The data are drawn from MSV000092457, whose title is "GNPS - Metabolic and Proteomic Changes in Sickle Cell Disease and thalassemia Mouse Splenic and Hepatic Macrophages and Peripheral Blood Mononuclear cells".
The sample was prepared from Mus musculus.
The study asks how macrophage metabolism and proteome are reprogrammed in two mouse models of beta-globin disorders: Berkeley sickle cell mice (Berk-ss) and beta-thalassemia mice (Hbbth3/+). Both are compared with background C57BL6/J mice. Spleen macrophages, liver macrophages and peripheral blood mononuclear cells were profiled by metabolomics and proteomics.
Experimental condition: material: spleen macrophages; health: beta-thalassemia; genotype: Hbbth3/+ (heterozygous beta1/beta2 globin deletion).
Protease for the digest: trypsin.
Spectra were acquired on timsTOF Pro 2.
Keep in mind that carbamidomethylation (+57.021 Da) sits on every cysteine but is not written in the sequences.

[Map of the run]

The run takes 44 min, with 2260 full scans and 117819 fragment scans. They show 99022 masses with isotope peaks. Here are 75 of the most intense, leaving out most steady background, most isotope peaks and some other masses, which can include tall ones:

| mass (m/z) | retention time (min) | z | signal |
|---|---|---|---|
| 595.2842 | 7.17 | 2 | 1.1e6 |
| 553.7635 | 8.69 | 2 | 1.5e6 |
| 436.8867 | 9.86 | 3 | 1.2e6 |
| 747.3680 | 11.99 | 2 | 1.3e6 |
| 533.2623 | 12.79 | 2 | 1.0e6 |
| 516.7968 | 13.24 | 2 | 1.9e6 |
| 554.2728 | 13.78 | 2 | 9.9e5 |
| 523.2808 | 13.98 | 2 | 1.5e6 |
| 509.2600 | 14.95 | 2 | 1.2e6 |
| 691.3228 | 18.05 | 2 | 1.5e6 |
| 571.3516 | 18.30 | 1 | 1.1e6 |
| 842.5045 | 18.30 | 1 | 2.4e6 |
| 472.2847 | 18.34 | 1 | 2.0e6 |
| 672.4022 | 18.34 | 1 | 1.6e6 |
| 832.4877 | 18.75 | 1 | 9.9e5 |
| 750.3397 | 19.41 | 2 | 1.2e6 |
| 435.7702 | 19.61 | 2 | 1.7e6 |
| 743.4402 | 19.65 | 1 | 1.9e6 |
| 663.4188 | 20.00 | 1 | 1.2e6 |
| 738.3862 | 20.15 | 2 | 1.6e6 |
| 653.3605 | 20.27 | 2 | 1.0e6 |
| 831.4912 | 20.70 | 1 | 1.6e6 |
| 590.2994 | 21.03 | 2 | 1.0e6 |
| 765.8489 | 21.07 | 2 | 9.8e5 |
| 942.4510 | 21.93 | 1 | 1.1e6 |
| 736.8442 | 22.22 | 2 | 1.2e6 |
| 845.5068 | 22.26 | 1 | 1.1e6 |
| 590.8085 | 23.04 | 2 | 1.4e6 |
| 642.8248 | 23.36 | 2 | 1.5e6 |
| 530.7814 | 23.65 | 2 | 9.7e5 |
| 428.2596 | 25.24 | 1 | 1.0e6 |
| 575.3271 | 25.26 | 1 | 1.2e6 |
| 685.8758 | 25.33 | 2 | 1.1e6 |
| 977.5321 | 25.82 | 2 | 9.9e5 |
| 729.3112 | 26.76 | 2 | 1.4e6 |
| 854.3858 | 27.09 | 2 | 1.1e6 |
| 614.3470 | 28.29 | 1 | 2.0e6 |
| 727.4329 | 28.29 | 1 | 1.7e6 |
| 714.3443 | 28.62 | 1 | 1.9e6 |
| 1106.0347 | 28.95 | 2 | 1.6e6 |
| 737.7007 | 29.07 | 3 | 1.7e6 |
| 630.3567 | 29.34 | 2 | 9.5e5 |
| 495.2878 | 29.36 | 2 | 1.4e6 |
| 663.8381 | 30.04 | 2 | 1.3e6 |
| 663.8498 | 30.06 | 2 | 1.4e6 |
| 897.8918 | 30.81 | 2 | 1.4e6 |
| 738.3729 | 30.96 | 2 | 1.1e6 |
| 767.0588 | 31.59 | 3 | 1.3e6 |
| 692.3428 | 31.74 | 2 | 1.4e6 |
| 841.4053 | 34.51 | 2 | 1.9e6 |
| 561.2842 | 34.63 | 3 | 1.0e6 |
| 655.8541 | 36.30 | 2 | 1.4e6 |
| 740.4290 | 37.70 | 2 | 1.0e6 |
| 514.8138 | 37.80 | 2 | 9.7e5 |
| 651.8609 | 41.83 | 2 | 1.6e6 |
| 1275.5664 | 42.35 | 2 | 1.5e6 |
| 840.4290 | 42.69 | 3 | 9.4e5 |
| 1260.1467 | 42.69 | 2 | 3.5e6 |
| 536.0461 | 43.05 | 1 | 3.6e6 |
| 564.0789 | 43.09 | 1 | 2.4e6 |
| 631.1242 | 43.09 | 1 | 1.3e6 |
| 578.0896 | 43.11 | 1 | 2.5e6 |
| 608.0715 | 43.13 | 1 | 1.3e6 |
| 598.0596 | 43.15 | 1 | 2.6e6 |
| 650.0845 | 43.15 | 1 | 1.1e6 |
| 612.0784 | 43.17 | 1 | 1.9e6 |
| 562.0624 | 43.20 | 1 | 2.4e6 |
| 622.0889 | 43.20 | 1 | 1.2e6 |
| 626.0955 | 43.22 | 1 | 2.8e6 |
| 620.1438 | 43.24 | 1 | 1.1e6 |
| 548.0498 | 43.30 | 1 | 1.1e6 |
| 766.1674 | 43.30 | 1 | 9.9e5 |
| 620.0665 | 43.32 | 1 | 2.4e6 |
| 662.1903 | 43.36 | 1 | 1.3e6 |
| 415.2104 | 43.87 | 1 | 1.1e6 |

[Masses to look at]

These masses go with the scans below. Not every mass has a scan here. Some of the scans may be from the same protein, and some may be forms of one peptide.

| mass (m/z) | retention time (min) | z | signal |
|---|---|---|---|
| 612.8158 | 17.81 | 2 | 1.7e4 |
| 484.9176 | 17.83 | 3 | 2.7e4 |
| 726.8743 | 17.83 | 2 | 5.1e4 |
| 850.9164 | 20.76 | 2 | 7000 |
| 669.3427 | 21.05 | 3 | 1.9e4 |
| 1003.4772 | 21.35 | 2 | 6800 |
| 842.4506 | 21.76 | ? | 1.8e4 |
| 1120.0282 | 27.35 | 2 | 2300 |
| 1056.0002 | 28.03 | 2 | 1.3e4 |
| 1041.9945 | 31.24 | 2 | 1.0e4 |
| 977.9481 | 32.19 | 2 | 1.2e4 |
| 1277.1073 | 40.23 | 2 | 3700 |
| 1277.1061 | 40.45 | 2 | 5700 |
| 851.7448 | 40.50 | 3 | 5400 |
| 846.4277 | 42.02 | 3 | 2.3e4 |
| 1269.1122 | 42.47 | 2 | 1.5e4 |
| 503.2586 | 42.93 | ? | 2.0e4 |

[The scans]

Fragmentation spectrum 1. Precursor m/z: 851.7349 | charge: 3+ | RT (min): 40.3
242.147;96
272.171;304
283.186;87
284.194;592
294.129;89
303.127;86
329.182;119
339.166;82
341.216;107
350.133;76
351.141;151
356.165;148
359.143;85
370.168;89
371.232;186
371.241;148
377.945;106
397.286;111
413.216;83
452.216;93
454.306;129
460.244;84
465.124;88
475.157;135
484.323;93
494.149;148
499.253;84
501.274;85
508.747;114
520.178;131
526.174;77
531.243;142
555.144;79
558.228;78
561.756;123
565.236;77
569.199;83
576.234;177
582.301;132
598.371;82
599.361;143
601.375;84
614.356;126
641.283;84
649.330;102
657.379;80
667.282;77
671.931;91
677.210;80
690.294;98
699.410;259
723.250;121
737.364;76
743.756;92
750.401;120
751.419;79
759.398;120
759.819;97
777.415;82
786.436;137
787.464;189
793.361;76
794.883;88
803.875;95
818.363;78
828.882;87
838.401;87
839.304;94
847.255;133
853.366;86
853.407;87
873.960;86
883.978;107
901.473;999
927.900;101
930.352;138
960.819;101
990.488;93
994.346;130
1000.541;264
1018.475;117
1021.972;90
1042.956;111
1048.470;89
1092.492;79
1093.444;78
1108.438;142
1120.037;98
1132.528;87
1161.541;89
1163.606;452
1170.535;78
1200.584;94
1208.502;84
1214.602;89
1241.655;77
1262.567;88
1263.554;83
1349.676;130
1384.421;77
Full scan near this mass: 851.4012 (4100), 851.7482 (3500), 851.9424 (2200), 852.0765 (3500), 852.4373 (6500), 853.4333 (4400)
Match: ALVIGGEACM(+15.99)WGEYVDSTNLVPR, probability 0.99
Fragment annotation: 272.171 y2, 284.194 b3, 329.182 int. TNL, 350.133 int. GEY, 371.241 y3, 397.286 b4, 454.306 b5, 484.323 y4, 494.149 int. CM(+15.99)W, 582.301 y10++, 598.371 y5, 699.410 y6, 786.436 y7, 853.407 b9-H2O, 901.473 y8, 1000.541 y9, 1018.475 b10, 1163.606 y10, 1349.676 y12

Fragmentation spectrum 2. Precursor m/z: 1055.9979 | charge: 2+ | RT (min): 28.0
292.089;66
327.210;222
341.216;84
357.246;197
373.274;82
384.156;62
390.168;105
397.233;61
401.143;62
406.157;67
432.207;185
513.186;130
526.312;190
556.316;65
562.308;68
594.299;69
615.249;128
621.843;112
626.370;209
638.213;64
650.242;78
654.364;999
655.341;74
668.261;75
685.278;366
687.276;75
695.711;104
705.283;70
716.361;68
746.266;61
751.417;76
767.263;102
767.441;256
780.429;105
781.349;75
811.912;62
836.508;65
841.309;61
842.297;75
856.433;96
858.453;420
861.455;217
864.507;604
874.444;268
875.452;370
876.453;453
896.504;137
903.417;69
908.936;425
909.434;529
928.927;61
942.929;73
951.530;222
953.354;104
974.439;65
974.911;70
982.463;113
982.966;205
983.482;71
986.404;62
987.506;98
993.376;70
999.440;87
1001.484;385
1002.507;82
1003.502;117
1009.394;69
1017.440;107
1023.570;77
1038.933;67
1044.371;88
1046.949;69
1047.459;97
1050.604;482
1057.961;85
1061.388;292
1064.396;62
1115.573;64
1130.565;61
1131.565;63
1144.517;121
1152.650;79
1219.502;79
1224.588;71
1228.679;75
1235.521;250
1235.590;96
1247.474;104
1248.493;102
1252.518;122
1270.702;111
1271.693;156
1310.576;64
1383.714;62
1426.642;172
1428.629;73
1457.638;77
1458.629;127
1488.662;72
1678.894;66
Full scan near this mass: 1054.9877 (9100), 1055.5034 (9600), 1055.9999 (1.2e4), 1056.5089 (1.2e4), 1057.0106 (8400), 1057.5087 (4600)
Match: RGIQAQPISVGYCEQEFE, probability 0.99
Fragment annotation: 327.210 b3, 406.157 y3-H2O, 526.312 b5, 626.370 a6, 654.364 b6, 751.417 b7, 836.508 a8, 841.309 y6, 864.507 b8, 908.936 b16++, 909.434 b16++ 13C, 951.530 b9, 982.463 b17++, 982.966 b17++ 13C, 1044.371 y8-NH3, 1050.604 b10, 1061.388 y8, 1247.474 y10, 1270.702 b12, 1457.638 y12

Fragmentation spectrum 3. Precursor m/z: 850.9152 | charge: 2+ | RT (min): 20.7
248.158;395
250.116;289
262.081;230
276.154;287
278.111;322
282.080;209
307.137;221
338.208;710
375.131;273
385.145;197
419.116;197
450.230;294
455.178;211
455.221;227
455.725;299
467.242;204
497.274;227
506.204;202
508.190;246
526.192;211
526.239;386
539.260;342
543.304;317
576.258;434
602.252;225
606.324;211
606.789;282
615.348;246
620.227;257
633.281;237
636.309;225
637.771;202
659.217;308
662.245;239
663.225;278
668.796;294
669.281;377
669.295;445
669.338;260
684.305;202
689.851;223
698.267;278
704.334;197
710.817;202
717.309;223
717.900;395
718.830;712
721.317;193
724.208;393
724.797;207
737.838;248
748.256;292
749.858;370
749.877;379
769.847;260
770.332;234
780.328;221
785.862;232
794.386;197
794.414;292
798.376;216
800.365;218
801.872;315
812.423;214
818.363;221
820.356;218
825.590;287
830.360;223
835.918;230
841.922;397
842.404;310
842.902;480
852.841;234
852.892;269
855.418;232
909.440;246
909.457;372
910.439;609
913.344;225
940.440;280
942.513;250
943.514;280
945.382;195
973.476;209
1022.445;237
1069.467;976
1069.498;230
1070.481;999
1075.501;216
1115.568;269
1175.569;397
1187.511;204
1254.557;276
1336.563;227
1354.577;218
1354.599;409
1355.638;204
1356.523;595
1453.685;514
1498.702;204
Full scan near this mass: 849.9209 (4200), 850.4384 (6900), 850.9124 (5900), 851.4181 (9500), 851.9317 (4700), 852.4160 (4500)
Match: no confident match

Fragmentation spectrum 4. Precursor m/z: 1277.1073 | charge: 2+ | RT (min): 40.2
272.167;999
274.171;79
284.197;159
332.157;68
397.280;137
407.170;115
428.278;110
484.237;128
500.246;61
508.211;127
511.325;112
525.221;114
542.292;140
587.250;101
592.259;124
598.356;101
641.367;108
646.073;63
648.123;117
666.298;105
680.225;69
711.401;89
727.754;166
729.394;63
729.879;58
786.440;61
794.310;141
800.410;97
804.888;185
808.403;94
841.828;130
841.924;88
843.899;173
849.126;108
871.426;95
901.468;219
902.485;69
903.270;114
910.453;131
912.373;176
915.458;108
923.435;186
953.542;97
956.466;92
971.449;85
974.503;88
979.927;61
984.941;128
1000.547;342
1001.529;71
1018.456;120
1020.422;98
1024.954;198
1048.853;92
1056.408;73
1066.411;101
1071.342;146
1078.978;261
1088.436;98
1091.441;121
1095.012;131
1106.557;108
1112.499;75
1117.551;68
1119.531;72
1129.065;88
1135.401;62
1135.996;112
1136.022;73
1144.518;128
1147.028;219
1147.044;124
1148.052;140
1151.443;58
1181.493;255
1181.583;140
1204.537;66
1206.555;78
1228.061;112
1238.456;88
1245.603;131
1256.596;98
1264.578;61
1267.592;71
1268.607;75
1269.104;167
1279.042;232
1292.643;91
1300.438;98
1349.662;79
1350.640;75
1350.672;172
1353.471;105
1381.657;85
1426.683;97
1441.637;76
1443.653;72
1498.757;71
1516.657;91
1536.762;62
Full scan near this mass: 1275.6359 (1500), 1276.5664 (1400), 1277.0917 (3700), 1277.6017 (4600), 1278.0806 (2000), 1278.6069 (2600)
Same neutral mass as scan 1, in a different charge state and at about the same time. Shared peaks include that scan's b3, b4, b10, y2, y7, y8, y9 and y12.
Match: ALVIGGEACM(+15.99)WGEYVDSTNLVPR, probability 0.99
Fragment annotation: 272.167 y2, 284.197 b3, 397.280 b4, 511.325 b6, 598.356 y5, 711.401 b8, 786.440 y7, 871.426 b9, 901.468 y8, 1000.547 y9, 1018.456 b10, 1078.978 y19++, 1204.537 b11, 1268.607 precursor-NH3++, 1269.104 precursor-NH3++ 13C, 1292.643 y11, 1349.662 y12

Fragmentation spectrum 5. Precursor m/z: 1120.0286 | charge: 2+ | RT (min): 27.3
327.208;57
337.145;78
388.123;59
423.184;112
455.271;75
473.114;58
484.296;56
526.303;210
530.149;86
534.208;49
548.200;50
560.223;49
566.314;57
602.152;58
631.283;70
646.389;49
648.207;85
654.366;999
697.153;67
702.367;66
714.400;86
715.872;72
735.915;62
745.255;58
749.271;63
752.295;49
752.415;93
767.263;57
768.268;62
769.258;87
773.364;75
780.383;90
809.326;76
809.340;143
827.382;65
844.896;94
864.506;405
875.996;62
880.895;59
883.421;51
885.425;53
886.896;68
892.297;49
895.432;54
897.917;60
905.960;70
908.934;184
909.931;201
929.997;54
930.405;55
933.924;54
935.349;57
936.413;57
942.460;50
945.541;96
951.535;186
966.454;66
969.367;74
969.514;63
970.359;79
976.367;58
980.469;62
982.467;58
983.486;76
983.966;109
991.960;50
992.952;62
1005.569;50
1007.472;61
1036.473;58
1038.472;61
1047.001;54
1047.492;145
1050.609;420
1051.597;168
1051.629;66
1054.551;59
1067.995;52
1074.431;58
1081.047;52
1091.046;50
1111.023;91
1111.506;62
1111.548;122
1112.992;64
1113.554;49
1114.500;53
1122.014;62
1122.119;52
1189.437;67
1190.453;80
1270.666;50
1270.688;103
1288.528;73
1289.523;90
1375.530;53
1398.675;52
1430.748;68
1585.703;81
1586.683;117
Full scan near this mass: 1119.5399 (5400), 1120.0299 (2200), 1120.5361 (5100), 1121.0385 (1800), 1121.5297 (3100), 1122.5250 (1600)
Relative to scan 2, the neutral mass is about 128.06 Da heavier. The peaks in common include scan 2's b5, b6, b8, b9, b10, b12, b16++ and b17++. Moved by the same mass: scan 2's y6 to 969.367 (y7 here), y8 to 1189.437 (y9 here), y10 to 1375.530 (y11 here), y12 to 1585.703 (y13 here).
Match: RGIQAQPISVGYCEQEFEQ, probability 0.99
Fragment annotation: 327.208 b3, 423.184 y3, 455.271 b4, 526.303 b5, 654.366 b6, 715.872 b13++, 780.383 b14++, 809.326 y6, 864.506 b8, 908.934 b16++, 951.535 b9, 969.367 y7, 982.467 b17++, 1038.472 b18-NH3++, 1047.001 b18++, 1050.609 b10, 1111.023 precursor-H2O++, 1111.506 precursor-NH3++, 1189.437 y9, 1270.688 b12, 1288.528 y10, 1289.523 y10 13C, 1375.530 y11, 1430.748 b13, 1585.703 y13

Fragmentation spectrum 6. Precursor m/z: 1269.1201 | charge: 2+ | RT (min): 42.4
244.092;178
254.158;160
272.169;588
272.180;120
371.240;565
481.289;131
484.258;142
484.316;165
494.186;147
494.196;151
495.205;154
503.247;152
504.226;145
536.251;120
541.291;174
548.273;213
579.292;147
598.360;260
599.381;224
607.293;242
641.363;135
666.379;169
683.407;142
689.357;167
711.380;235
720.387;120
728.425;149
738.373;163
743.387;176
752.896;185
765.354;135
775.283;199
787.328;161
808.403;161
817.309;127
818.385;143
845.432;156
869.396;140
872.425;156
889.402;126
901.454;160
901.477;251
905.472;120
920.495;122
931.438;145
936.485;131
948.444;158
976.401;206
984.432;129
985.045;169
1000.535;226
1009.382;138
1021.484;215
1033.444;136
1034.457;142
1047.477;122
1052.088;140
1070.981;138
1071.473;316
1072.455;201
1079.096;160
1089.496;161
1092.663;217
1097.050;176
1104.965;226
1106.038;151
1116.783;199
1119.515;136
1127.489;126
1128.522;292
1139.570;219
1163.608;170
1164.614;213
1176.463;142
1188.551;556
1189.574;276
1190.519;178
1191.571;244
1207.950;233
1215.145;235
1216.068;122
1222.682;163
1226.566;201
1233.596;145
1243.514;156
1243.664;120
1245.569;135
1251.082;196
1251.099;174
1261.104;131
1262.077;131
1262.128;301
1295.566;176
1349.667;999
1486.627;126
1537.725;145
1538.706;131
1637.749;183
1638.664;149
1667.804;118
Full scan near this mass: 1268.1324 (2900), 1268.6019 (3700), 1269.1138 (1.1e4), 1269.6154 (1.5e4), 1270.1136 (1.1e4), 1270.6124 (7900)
Compared with scan 1, the neutral mass is about 15.96 Da lighter. The peaks in common include scan 1's y2, y3, y4, y5, y8, y9, y10 and y12.
Match: ALVIGGEACMWGEYVDSTNLVPR, probability 0.99
Fragment annotation: 244.092 int. GGE, 254.158 y2-H2O, 272.169 y2, 371.240 y3, 484.316 y4, 598.360 y5, 901.477 y8, 1000.535 y9, 1033.444 y18-H2O++, 1070.981 y19++, 1163.608 y10, 1164.614 y10 13C, 1188.551 b11, 1233.596 y22++, 1245.569 b12, 1349.667 y12

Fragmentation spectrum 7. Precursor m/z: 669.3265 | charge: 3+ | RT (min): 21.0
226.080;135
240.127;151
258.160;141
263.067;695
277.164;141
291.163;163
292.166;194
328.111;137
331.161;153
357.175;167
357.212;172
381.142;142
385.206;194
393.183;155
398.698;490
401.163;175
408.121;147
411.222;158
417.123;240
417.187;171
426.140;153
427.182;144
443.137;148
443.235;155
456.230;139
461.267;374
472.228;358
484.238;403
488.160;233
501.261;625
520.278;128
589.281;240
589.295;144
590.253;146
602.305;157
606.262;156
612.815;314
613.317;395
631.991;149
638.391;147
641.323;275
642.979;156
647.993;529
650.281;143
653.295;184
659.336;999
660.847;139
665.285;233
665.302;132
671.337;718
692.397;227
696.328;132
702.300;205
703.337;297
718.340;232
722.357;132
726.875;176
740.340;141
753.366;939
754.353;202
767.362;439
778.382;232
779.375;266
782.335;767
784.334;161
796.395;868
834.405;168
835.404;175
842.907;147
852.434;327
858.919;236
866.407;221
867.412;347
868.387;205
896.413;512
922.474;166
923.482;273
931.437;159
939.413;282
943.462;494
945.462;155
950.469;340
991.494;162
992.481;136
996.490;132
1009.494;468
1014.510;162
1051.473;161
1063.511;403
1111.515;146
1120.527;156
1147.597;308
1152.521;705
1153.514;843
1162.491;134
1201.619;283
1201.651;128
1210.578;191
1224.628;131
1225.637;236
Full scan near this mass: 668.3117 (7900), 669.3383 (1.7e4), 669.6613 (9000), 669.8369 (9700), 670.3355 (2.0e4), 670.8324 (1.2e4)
Match: DM(+15.99)YKVEPLAFHGTPEQK, probability 0.99
Fragment annotation: 263.067 b2, 357.212 int. KVE, 398.698 y7++, 408.121 b3-H2O, 411.222 int. EPLA, 426.140 b3, 472.228 y8++, 484.238 y4-NH3, 501.261 y4, 520.278 int. YKVE, 589.295 b5-CH4SO, 602.305 y5, 612.815 y11++, 613.317 y11++ 13C, 641.323 y6-H2O, 647.993 precursor-CH4SO+++, 653.295 b5, 659.336 y6, 718.340 b6-CH4SO, 726.875 y13++, 753.366 b13++, 778.382 y7-H2O, 779.375 y7-NH3, 782.335 b6, 796.395 y7, 866.407 b15++, 943.462 y8, 992.481 b8, 996.490 y9-H2O, 1014.510 y9, 1063.511 b9, 1210.578 b10, 1224.628 y11

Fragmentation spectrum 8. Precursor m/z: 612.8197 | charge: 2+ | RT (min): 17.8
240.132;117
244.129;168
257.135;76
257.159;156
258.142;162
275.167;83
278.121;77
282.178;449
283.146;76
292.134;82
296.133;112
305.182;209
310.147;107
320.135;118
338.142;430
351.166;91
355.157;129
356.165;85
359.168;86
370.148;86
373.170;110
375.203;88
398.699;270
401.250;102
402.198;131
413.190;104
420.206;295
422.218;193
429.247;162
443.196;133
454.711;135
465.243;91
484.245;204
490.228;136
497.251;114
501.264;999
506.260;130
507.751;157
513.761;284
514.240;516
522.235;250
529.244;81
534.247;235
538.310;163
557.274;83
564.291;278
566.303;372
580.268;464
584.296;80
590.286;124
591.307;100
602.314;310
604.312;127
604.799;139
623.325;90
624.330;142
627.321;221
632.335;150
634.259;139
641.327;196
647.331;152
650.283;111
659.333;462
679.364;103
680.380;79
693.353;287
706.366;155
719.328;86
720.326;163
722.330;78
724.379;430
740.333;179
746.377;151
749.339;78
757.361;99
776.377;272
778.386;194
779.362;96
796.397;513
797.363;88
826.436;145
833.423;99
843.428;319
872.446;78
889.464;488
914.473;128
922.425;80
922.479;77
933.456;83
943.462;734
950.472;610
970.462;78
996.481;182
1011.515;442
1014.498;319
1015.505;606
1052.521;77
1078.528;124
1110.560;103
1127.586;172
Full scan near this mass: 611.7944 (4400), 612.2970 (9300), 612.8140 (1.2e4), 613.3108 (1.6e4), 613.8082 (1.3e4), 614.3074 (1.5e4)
Compared with scan 7, this peptide measures about 781.33 Da lighter. The peaks in common include scan 7's y4, y5, y6, y7, y7++, y8 and y9. Shifted by that mass: scan 7's b9 to 282.178 (b3 here), b10 to 429.247 (b4 here).
Match: PLAFHGTPEQK, probability 0.99
Fragment annotation: 257.159 y2-H2O, 258.142 y2-NH3, 275.167 y2, 282.178 b3, 296.133 int. HGT, 355.157 int. PEQ, 398.699 y7++, 401.250 a4, 413.190 int. AFHG, 429.247 b4, 484.245 y4-NH3, 501.264 y4, 507.751 y9++, 538.310 a5, 564.291 y10++, 566.303 b5, 584.296 y5-H2O, 602.314 y5, 604.312 precursor-NH3++, 623.325 b6, 641.327 y6-H2O, 659.333 y6, 706.366 b7-H2O, 724.379 b7, 778.386 y7-H2O, 779.362 y7-NH3, 796.397 y7, 922.479 a9, 943.462 y8, 950.472 b9, 996.481 y9-H2O, 1014.498 y9, 1078.528 b10, 1110.560 y10-NH3, 1127.586 y10

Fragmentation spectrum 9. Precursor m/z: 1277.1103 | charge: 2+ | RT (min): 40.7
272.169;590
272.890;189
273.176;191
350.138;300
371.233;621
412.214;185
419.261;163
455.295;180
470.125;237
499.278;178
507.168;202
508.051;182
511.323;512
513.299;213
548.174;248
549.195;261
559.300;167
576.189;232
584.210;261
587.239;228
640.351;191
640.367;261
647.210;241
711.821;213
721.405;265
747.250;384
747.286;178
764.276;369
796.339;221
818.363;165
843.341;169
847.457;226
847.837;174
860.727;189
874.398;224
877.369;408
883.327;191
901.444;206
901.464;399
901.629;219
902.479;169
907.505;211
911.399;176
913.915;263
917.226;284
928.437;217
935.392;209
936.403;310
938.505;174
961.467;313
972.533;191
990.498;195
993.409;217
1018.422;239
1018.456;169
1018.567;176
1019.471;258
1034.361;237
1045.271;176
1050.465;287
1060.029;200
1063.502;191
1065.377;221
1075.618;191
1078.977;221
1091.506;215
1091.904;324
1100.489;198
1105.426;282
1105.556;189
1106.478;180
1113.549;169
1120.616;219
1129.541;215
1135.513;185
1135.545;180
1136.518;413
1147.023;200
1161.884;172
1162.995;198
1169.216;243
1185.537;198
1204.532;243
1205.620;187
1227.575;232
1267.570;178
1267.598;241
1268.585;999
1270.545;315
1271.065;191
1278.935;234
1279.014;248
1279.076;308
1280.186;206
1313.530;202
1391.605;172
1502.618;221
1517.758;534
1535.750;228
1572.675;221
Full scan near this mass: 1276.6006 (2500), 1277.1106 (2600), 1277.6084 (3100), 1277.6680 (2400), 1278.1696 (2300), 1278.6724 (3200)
Same precursor as scan 4 and at about the same time. Recurring here: that scan's b6, b10, b11, y2, y8 and y19++.
Match: ALVIGGEACM(+15.99)WGEYVDSTNLVPR, probability 0.90
Fragment annotation: 272.169 y2, 371.233 y3, 511.323 b6, 640.367 b7, 901.464 y8, 1018.456 b10, 1050.465 y18++, 1078.977 y19++, 1135.513 y20++, 1204.532 b11, 1268.585 precursor-NH3++, 1517.758 y13-H2O, 1535.750 y13

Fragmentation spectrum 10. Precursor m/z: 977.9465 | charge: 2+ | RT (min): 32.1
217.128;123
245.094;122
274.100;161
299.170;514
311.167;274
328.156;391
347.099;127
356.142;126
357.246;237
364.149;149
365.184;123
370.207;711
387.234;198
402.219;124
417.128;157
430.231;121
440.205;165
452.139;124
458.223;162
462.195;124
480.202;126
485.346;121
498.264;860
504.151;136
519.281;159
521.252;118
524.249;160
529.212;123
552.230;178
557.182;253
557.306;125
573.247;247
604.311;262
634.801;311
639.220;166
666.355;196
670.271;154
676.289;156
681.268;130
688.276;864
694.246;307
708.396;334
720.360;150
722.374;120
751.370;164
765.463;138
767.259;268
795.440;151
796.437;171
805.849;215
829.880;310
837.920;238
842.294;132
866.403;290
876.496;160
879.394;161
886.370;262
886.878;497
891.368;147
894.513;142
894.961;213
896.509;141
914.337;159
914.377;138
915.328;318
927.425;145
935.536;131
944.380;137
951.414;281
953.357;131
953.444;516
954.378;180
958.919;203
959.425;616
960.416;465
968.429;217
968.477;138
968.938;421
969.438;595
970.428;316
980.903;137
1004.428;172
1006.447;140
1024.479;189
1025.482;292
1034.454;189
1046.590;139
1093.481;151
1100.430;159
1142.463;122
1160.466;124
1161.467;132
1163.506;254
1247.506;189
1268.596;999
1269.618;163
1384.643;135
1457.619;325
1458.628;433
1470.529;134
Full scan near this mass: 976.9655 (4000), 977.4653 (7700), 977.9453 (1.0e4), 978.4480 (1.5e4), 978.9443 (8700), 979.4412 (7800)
Relative to scan 2, the neutral mass is about 156.10 Da lighter. Shared peaks include that scan's y12. Moved by the same mass: scan 2's b5 to 370.207 (b4 here), b6 to 498.264 (b5 here), b8 to 708.396 (b7 here), b9 to 795.440 (b8 here), b10 to 894.513 (b9 here).
Match: GIQAQPISVGYCEQEFE, probability 0.99
Fragment annotation: 299.170 b3, 370.207 b4, 498.264 b5, 552.230 y4, 681.268 y5, 708.396 b7, 795.440 b8, 876.496 b9-H2O, 894.513 b9, 968.938 precursor-H2O++, 969.438 precursor-NH3++, 1142.463 y9-H2O, 1160.466 y9, 1161.467 y9 13C, 1247.506 y10, 1457.619 y12, 1458.628 y12 13C

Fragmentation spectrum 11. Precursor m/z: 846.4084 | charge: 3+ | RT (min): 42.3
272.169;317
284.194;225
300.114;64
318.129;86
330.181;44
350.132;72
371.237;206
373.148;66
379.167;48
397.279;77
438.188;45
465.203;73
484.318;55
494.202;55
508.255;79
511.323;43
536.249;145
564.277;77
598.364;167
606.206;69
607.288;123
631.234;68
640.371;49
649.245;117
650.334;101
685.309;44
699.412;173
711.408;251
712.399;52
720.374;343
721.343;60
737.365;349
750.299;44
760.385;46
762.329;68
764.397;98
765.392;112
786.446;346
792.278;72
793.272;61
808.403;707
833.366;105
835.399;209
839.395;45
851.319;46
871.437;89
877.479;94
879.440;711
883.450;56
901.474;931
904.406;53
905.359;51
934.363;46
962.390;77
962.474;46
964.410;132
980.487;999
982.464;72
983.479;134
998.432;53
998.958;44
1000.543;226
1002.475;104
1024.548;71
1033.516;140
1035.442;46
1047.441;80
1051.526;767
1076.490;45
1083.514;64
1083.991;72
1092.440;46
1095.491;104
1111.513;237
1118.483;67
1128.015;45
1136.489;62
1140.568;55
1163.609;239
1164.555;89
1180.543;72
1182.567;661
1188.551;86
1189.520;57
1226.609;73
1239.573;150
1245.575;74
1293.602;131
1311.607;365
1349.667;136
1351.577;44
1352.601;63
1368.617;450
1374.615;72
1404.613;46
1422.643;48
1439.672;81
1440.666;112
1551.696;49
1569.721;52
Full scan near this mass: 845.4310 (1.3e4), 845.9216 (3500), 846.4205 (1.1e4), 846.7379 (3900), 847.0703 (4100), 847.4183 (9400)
The same neutral mass as scan 6, in a different charge state and at about the same time. The peaks in common include that scan's y2, y3, y4, y5, y8, y9, y10 and y12.
Match: ALVIGGEACMWGEYVDSTNLVPR, probability 0.99
Fragment annotation: 272.169 y2, 284.194 b3, 350.132 int. GEY, 371.237 y3, 373.148 int. WGE, 397.279 b4, 484.318 y4, 511.323 b6, 598.364 y5, 640.371 b7, 699.412 y6, 711.408 b8, 786.446 y7, 871.437 b9, 883.450 y8-H2O, 901.474 y8, 1000.543 y9, 1002.475 b10, 1163.609 y10, 1188.551 b11, 1245.575 b12, 1349.667 y12, 1374.615 b13

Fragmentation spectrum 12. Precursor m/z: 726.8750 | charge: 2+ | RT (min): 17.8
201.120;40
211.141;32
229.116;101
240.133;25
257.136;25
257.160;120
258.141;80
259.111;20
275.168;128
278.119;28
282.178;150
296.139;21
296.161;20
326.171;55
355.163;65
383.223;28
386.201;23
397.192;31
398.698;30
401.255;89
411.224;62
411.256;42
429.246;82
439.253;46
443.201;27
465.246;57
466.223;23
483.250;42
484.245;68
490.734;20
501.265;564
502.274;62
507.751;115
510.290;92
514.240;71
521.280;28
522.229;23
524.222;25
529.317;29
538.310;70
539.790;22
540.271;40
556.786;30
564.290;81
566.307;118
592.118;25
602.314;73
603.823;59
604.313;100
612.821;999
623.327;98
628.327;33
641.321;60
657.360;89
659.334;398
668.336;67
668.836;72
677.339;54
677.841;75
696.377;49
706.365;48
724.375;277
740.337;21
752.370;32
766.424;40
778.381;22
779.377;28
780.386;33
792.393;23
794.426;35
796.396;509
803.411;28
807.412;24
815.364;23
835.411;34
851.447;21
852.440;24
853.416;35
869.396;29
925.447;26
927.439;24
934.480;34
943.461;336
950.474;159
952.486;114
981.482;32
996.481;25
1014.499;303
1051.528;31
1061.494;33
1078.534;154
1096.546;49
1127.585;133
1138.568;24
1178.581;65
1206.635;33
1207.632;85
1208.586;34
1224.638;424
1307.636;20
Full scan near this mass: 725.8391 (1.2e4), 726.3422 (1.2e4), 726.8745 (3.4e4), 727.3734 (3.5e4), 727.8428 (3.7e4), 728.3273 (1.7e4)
Against scan 8, this peptide measures about 228.11 Da heavier. The two peak together, so the shorter may have broken off the longer in the ion source. Shared peaks include that scan's y6, y7, y7++, y8, y9, y9++, y10 and y10++. Moved by the same mass: scan 8's b3 to 510.290 (b5 here), b4 to 657.360 (b6 here), b5 to 794.426 (b7 here), b6 to 851.447 (b8 here), b7 to 952.486 (b9 here).
Match: VEPLAFHGTPEQK, probability 0.99
Fragment annotation: 201.120 a2, 229.116 b2, 257.160 y2-H2O, 258.141 y2-NH3, 275.168 y2, 282.178 int. PLA, 326.171 b3, 355.163 int. PEQ, 386.201 y3-H2O, 398.698 y7++, 411.224 int. EPLA, 411.256 a4, 429.246 int. PLAF, 439.253 b4, 443.201 int. FHGT, 483.250 y4-H2O, 484.245 y4-NH3, 501.265 y4, 507.751 y9++, 510.290 b5, 564.290 y10++, 566.307 int. PLAFH, 602.314 y5, 603.823 y11-H2O++, 604.313 y11-NH3++, 612.821 y11++, 623.327 int. PLAFHG, 641.321 y6-H2O, 657.360 b6, 659.334 y6, 668.336 y12-H2O++, 668.836 y12-NH3++, 677.339 y12++, 677.841 y12++ 13C, 766.424 a7, 778.381 y7-H2O, 779.377 y7-NH3, 794.426 b7, 796.396 y7, 851.447 b8, 925.447 y8-H2O, 934.480 b9-H2O, 943.461 y8, 952.486 b9, 996.481 y9-H2O, 1014.499 y9, 1127.585 y10, 1178.581 b11, 1206.635 y11-H2O, 1224.638 y11

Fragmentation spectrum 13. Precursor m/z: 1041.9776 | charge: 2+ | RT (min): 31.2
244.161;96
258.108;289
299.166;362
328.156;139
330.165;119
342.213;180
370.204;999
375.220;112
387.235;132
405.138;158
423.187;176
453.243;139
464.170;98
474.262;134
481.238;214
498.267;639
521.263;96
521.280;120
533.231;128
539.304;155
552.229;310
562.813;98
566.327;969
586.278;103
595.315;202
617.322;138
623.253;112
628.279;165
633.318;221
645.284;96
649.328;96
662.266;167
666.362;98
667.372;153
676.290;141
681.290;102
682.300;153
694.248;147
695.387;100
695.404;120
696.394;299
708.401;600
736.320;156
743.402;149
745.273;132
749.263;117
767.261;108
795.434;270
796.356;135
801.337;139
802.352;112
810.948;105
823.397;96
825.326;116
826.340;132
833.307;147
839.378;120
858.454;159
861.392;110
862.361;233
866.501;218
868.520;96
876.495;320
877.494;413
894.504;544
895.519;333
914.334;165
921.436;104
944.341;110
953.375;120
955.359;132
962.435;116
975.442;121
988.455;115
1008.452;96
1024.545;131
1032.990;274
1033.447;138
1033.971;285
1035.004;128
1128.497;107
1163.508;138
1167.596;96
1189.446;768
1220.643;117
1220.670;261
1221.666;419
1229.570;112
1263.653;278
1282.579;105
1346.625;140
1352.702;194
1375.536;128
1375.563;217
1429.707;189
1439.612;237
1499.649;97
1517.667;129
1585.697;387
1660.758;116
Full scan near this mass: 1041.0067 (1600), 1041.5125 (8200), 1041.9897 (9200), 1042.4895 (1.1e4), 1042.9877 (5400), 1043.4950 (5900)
Against scan 10, the neutral mass is about 128.06 Da heavier. Recurring here: that scan's b3, b4, b5, b7, b8 and b9. Moved by the same mass: that scan's y12 to 1585.697 (y13 here).
Match: GIQAQPISVGYCEQEFEQ, probability 0.99
Fragment annotation: 258.108 y2-H2O, 299.166 b3, 342.213 a4, 370.204 b4, 423.187 y3, 481.238 b5-NH3, 498.267 b5, 552.229 y4, 595.315 b6, 662.266 y5-H2O, 708.401 b7, 795.434 b8, 866.501 a9, 876.495 b9-H2O, 894.504 b9, 1033.447 precursor-NH3++, 1189.446 y9, 1375.536 y11, 1585.697 y13, 1660.758 b15

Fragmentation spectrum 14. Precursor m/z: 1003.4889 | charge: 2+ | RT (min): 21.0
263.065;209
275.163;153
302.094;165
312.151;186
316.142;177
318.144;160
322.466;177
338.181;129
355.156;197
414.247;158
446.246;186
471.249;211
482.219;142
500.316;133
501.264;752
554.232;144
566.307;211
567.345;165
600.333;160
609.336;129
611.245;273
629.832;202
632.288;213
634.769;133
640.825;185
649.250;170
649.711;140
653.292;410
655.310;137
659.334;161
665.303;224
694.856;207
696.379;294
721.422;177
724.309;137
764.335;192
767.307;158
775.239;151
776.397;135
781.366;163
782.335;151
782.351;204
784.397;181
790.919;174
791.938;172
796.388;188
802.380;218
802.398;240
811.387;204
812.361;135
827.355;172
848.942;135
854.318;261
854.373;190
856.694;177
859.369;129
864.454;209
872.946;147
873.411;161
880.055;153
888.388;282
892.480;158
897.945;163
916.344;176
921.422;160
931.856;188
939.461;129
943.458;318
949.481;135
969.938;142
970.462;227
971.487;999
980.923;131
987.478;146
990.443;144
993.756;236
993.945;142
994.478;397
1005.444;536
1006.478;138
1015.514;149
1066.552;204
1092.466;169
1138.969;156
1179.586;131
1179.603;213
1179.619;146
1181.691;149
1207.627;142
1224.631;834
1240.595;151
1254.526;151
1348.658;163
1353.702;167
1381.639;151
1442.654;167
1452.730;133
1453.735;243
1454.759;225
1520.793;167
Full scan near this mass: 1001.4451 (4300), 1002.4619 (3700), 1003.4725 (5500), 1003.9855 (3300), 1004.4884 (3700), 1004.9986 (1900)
The same neutral mass as scan 7, at another charge and at about the same time. Recurring here: scan 7's b2, b5, b6, y4, y6, y7, y8 and y11.
Match: DM(+15.99)YKVEPLAFHGTPEQK, probability 0.99
Fragment annotation: 263.065 b2, 501.264 y4, 554.232 b4, 566.307 int. PLAFH, 653.292 b5, 659.334 y6, 764.335 b6-H2O, 782.335 b6, 790.919 y14++, 796.388 y7, 921.422 b16-H2O++, 943.458 y8, 971.487 precursor-CH4SO++, 994.478 precursor-H2O++, 1224.631 y11, 1452.730 y13

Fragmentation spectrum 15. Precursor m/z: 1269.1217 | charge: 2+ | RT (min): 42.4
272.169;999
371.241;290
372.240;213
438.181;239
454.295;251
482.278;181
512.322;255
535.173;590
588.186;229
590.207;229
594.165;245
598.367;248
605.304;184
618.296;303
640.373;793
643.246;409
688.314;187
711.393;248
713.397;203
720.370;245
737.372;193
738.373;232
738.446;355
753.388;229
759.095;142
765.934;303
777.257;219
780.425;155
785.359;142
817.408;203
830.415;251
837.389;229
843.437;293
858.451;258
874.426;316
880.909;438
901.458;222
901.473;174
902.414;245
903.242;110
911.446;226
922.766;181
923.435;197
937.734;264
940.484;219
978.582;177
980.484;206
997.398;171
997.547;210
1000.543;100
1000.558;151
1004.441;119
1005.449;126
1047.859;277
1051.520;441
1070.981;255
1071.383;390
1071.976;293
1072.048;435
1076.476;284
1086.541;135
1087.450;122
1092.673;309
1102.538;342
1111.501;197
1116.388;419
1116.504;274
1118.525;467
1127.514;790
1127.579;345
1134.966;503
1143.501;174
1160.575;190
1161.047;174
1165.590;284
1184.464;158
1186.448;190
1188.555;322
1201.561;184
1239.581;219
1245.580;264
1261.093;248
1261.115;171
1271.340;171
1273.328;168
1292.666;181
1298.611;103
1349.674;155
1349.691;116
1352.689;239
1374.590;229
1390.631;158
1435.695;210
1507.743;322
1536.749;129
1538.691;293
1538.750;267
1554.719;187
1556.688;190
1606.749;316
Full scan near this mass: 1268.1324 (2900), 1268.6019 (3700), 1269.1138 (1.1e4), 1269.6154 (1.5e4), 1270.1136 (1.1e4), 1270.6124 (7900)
Same precursor as scan 6 and at about the same time. Shared peaks include scan 6's b12, y2, y3, y5, y8, y9, y12 and y19++.
Match: ALVIGGEACMWGEYVDSTNLVPR, probability 0.99
Fragment annotation: 272.169 y2, 371.241 y3, 454.295 b5, 598.367 y5, 640.373 b7, 711.393 b8, 901.473 y8, 1000.543 y9, 1005.449 y17-NH3++, 1070.981 y19++, 1118.525 y20-H2O++, 1127.514 y20++, 1188.555 b11, 1245.580 b12, 1292.666 y11, 1349.674 y12

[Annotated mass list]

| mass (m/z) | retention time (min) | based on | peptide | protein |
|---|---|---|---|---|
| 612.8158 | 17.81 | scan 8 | PLAFHGTPEQK | Hexa |
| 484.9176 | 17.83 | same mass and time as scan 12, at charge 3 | VEPLAFHGTPEQK | Hexa |
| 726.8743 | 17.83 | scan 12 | VEPLAFHGTPEQK | Hexa |
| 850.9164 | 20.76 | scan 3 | unassigned | - |
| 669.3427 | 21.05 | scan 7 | DM(+15.99)YKVEPLAFHGTPEQK | Hexa |
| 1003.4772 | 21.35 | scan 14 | DM(+15.99)YKVEPLAFHGTPEQK | Hexa |
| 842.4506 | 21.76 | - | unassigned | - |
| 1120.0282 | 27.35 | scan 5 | RGIQAQPISVGYCEQEFEQ | Hexa |
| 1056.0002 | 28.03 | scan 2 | RGIQAQPISVGYCEQEFE | Hexa |
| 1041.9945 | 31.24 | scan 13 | GIQAQPISVGYCEQEFEQ | Hexa |
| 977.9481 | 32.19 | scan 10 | GIQAQPISVGYCEQEFE | Hexa |
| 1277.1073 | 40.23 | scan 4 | ALVIGGEACM(+15.99)WGEYVDSTNLVPR | Hexa |
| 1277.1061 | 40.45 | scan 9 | ALVIGGEACM(+15.99)WGEYVDSTNLVPR | Hexa |
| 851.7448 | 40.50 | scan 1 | ALVIGGEACM(+15.99)WGEYVDSTNLVPR | Hexa |
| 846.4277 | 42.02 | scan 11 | ALVIGGEACMWGEYVDSTNLVPR | Hexa |
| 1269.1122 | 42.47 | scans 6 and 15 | ALVIGGEACMWGEYVDSTNLVPR | Hexa |
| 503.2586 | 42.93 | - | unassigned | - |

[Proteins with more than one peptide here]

- Scans 1, 2, 4, 5, 6, 7, 8, 9, 10, 11, 12, 13, 14 and 15: 8 peptides of Beta-hexosaminidase subunit alpha (Hexa, P29416). These scans cover residues 432-471 and 509-527 of its 528 residues.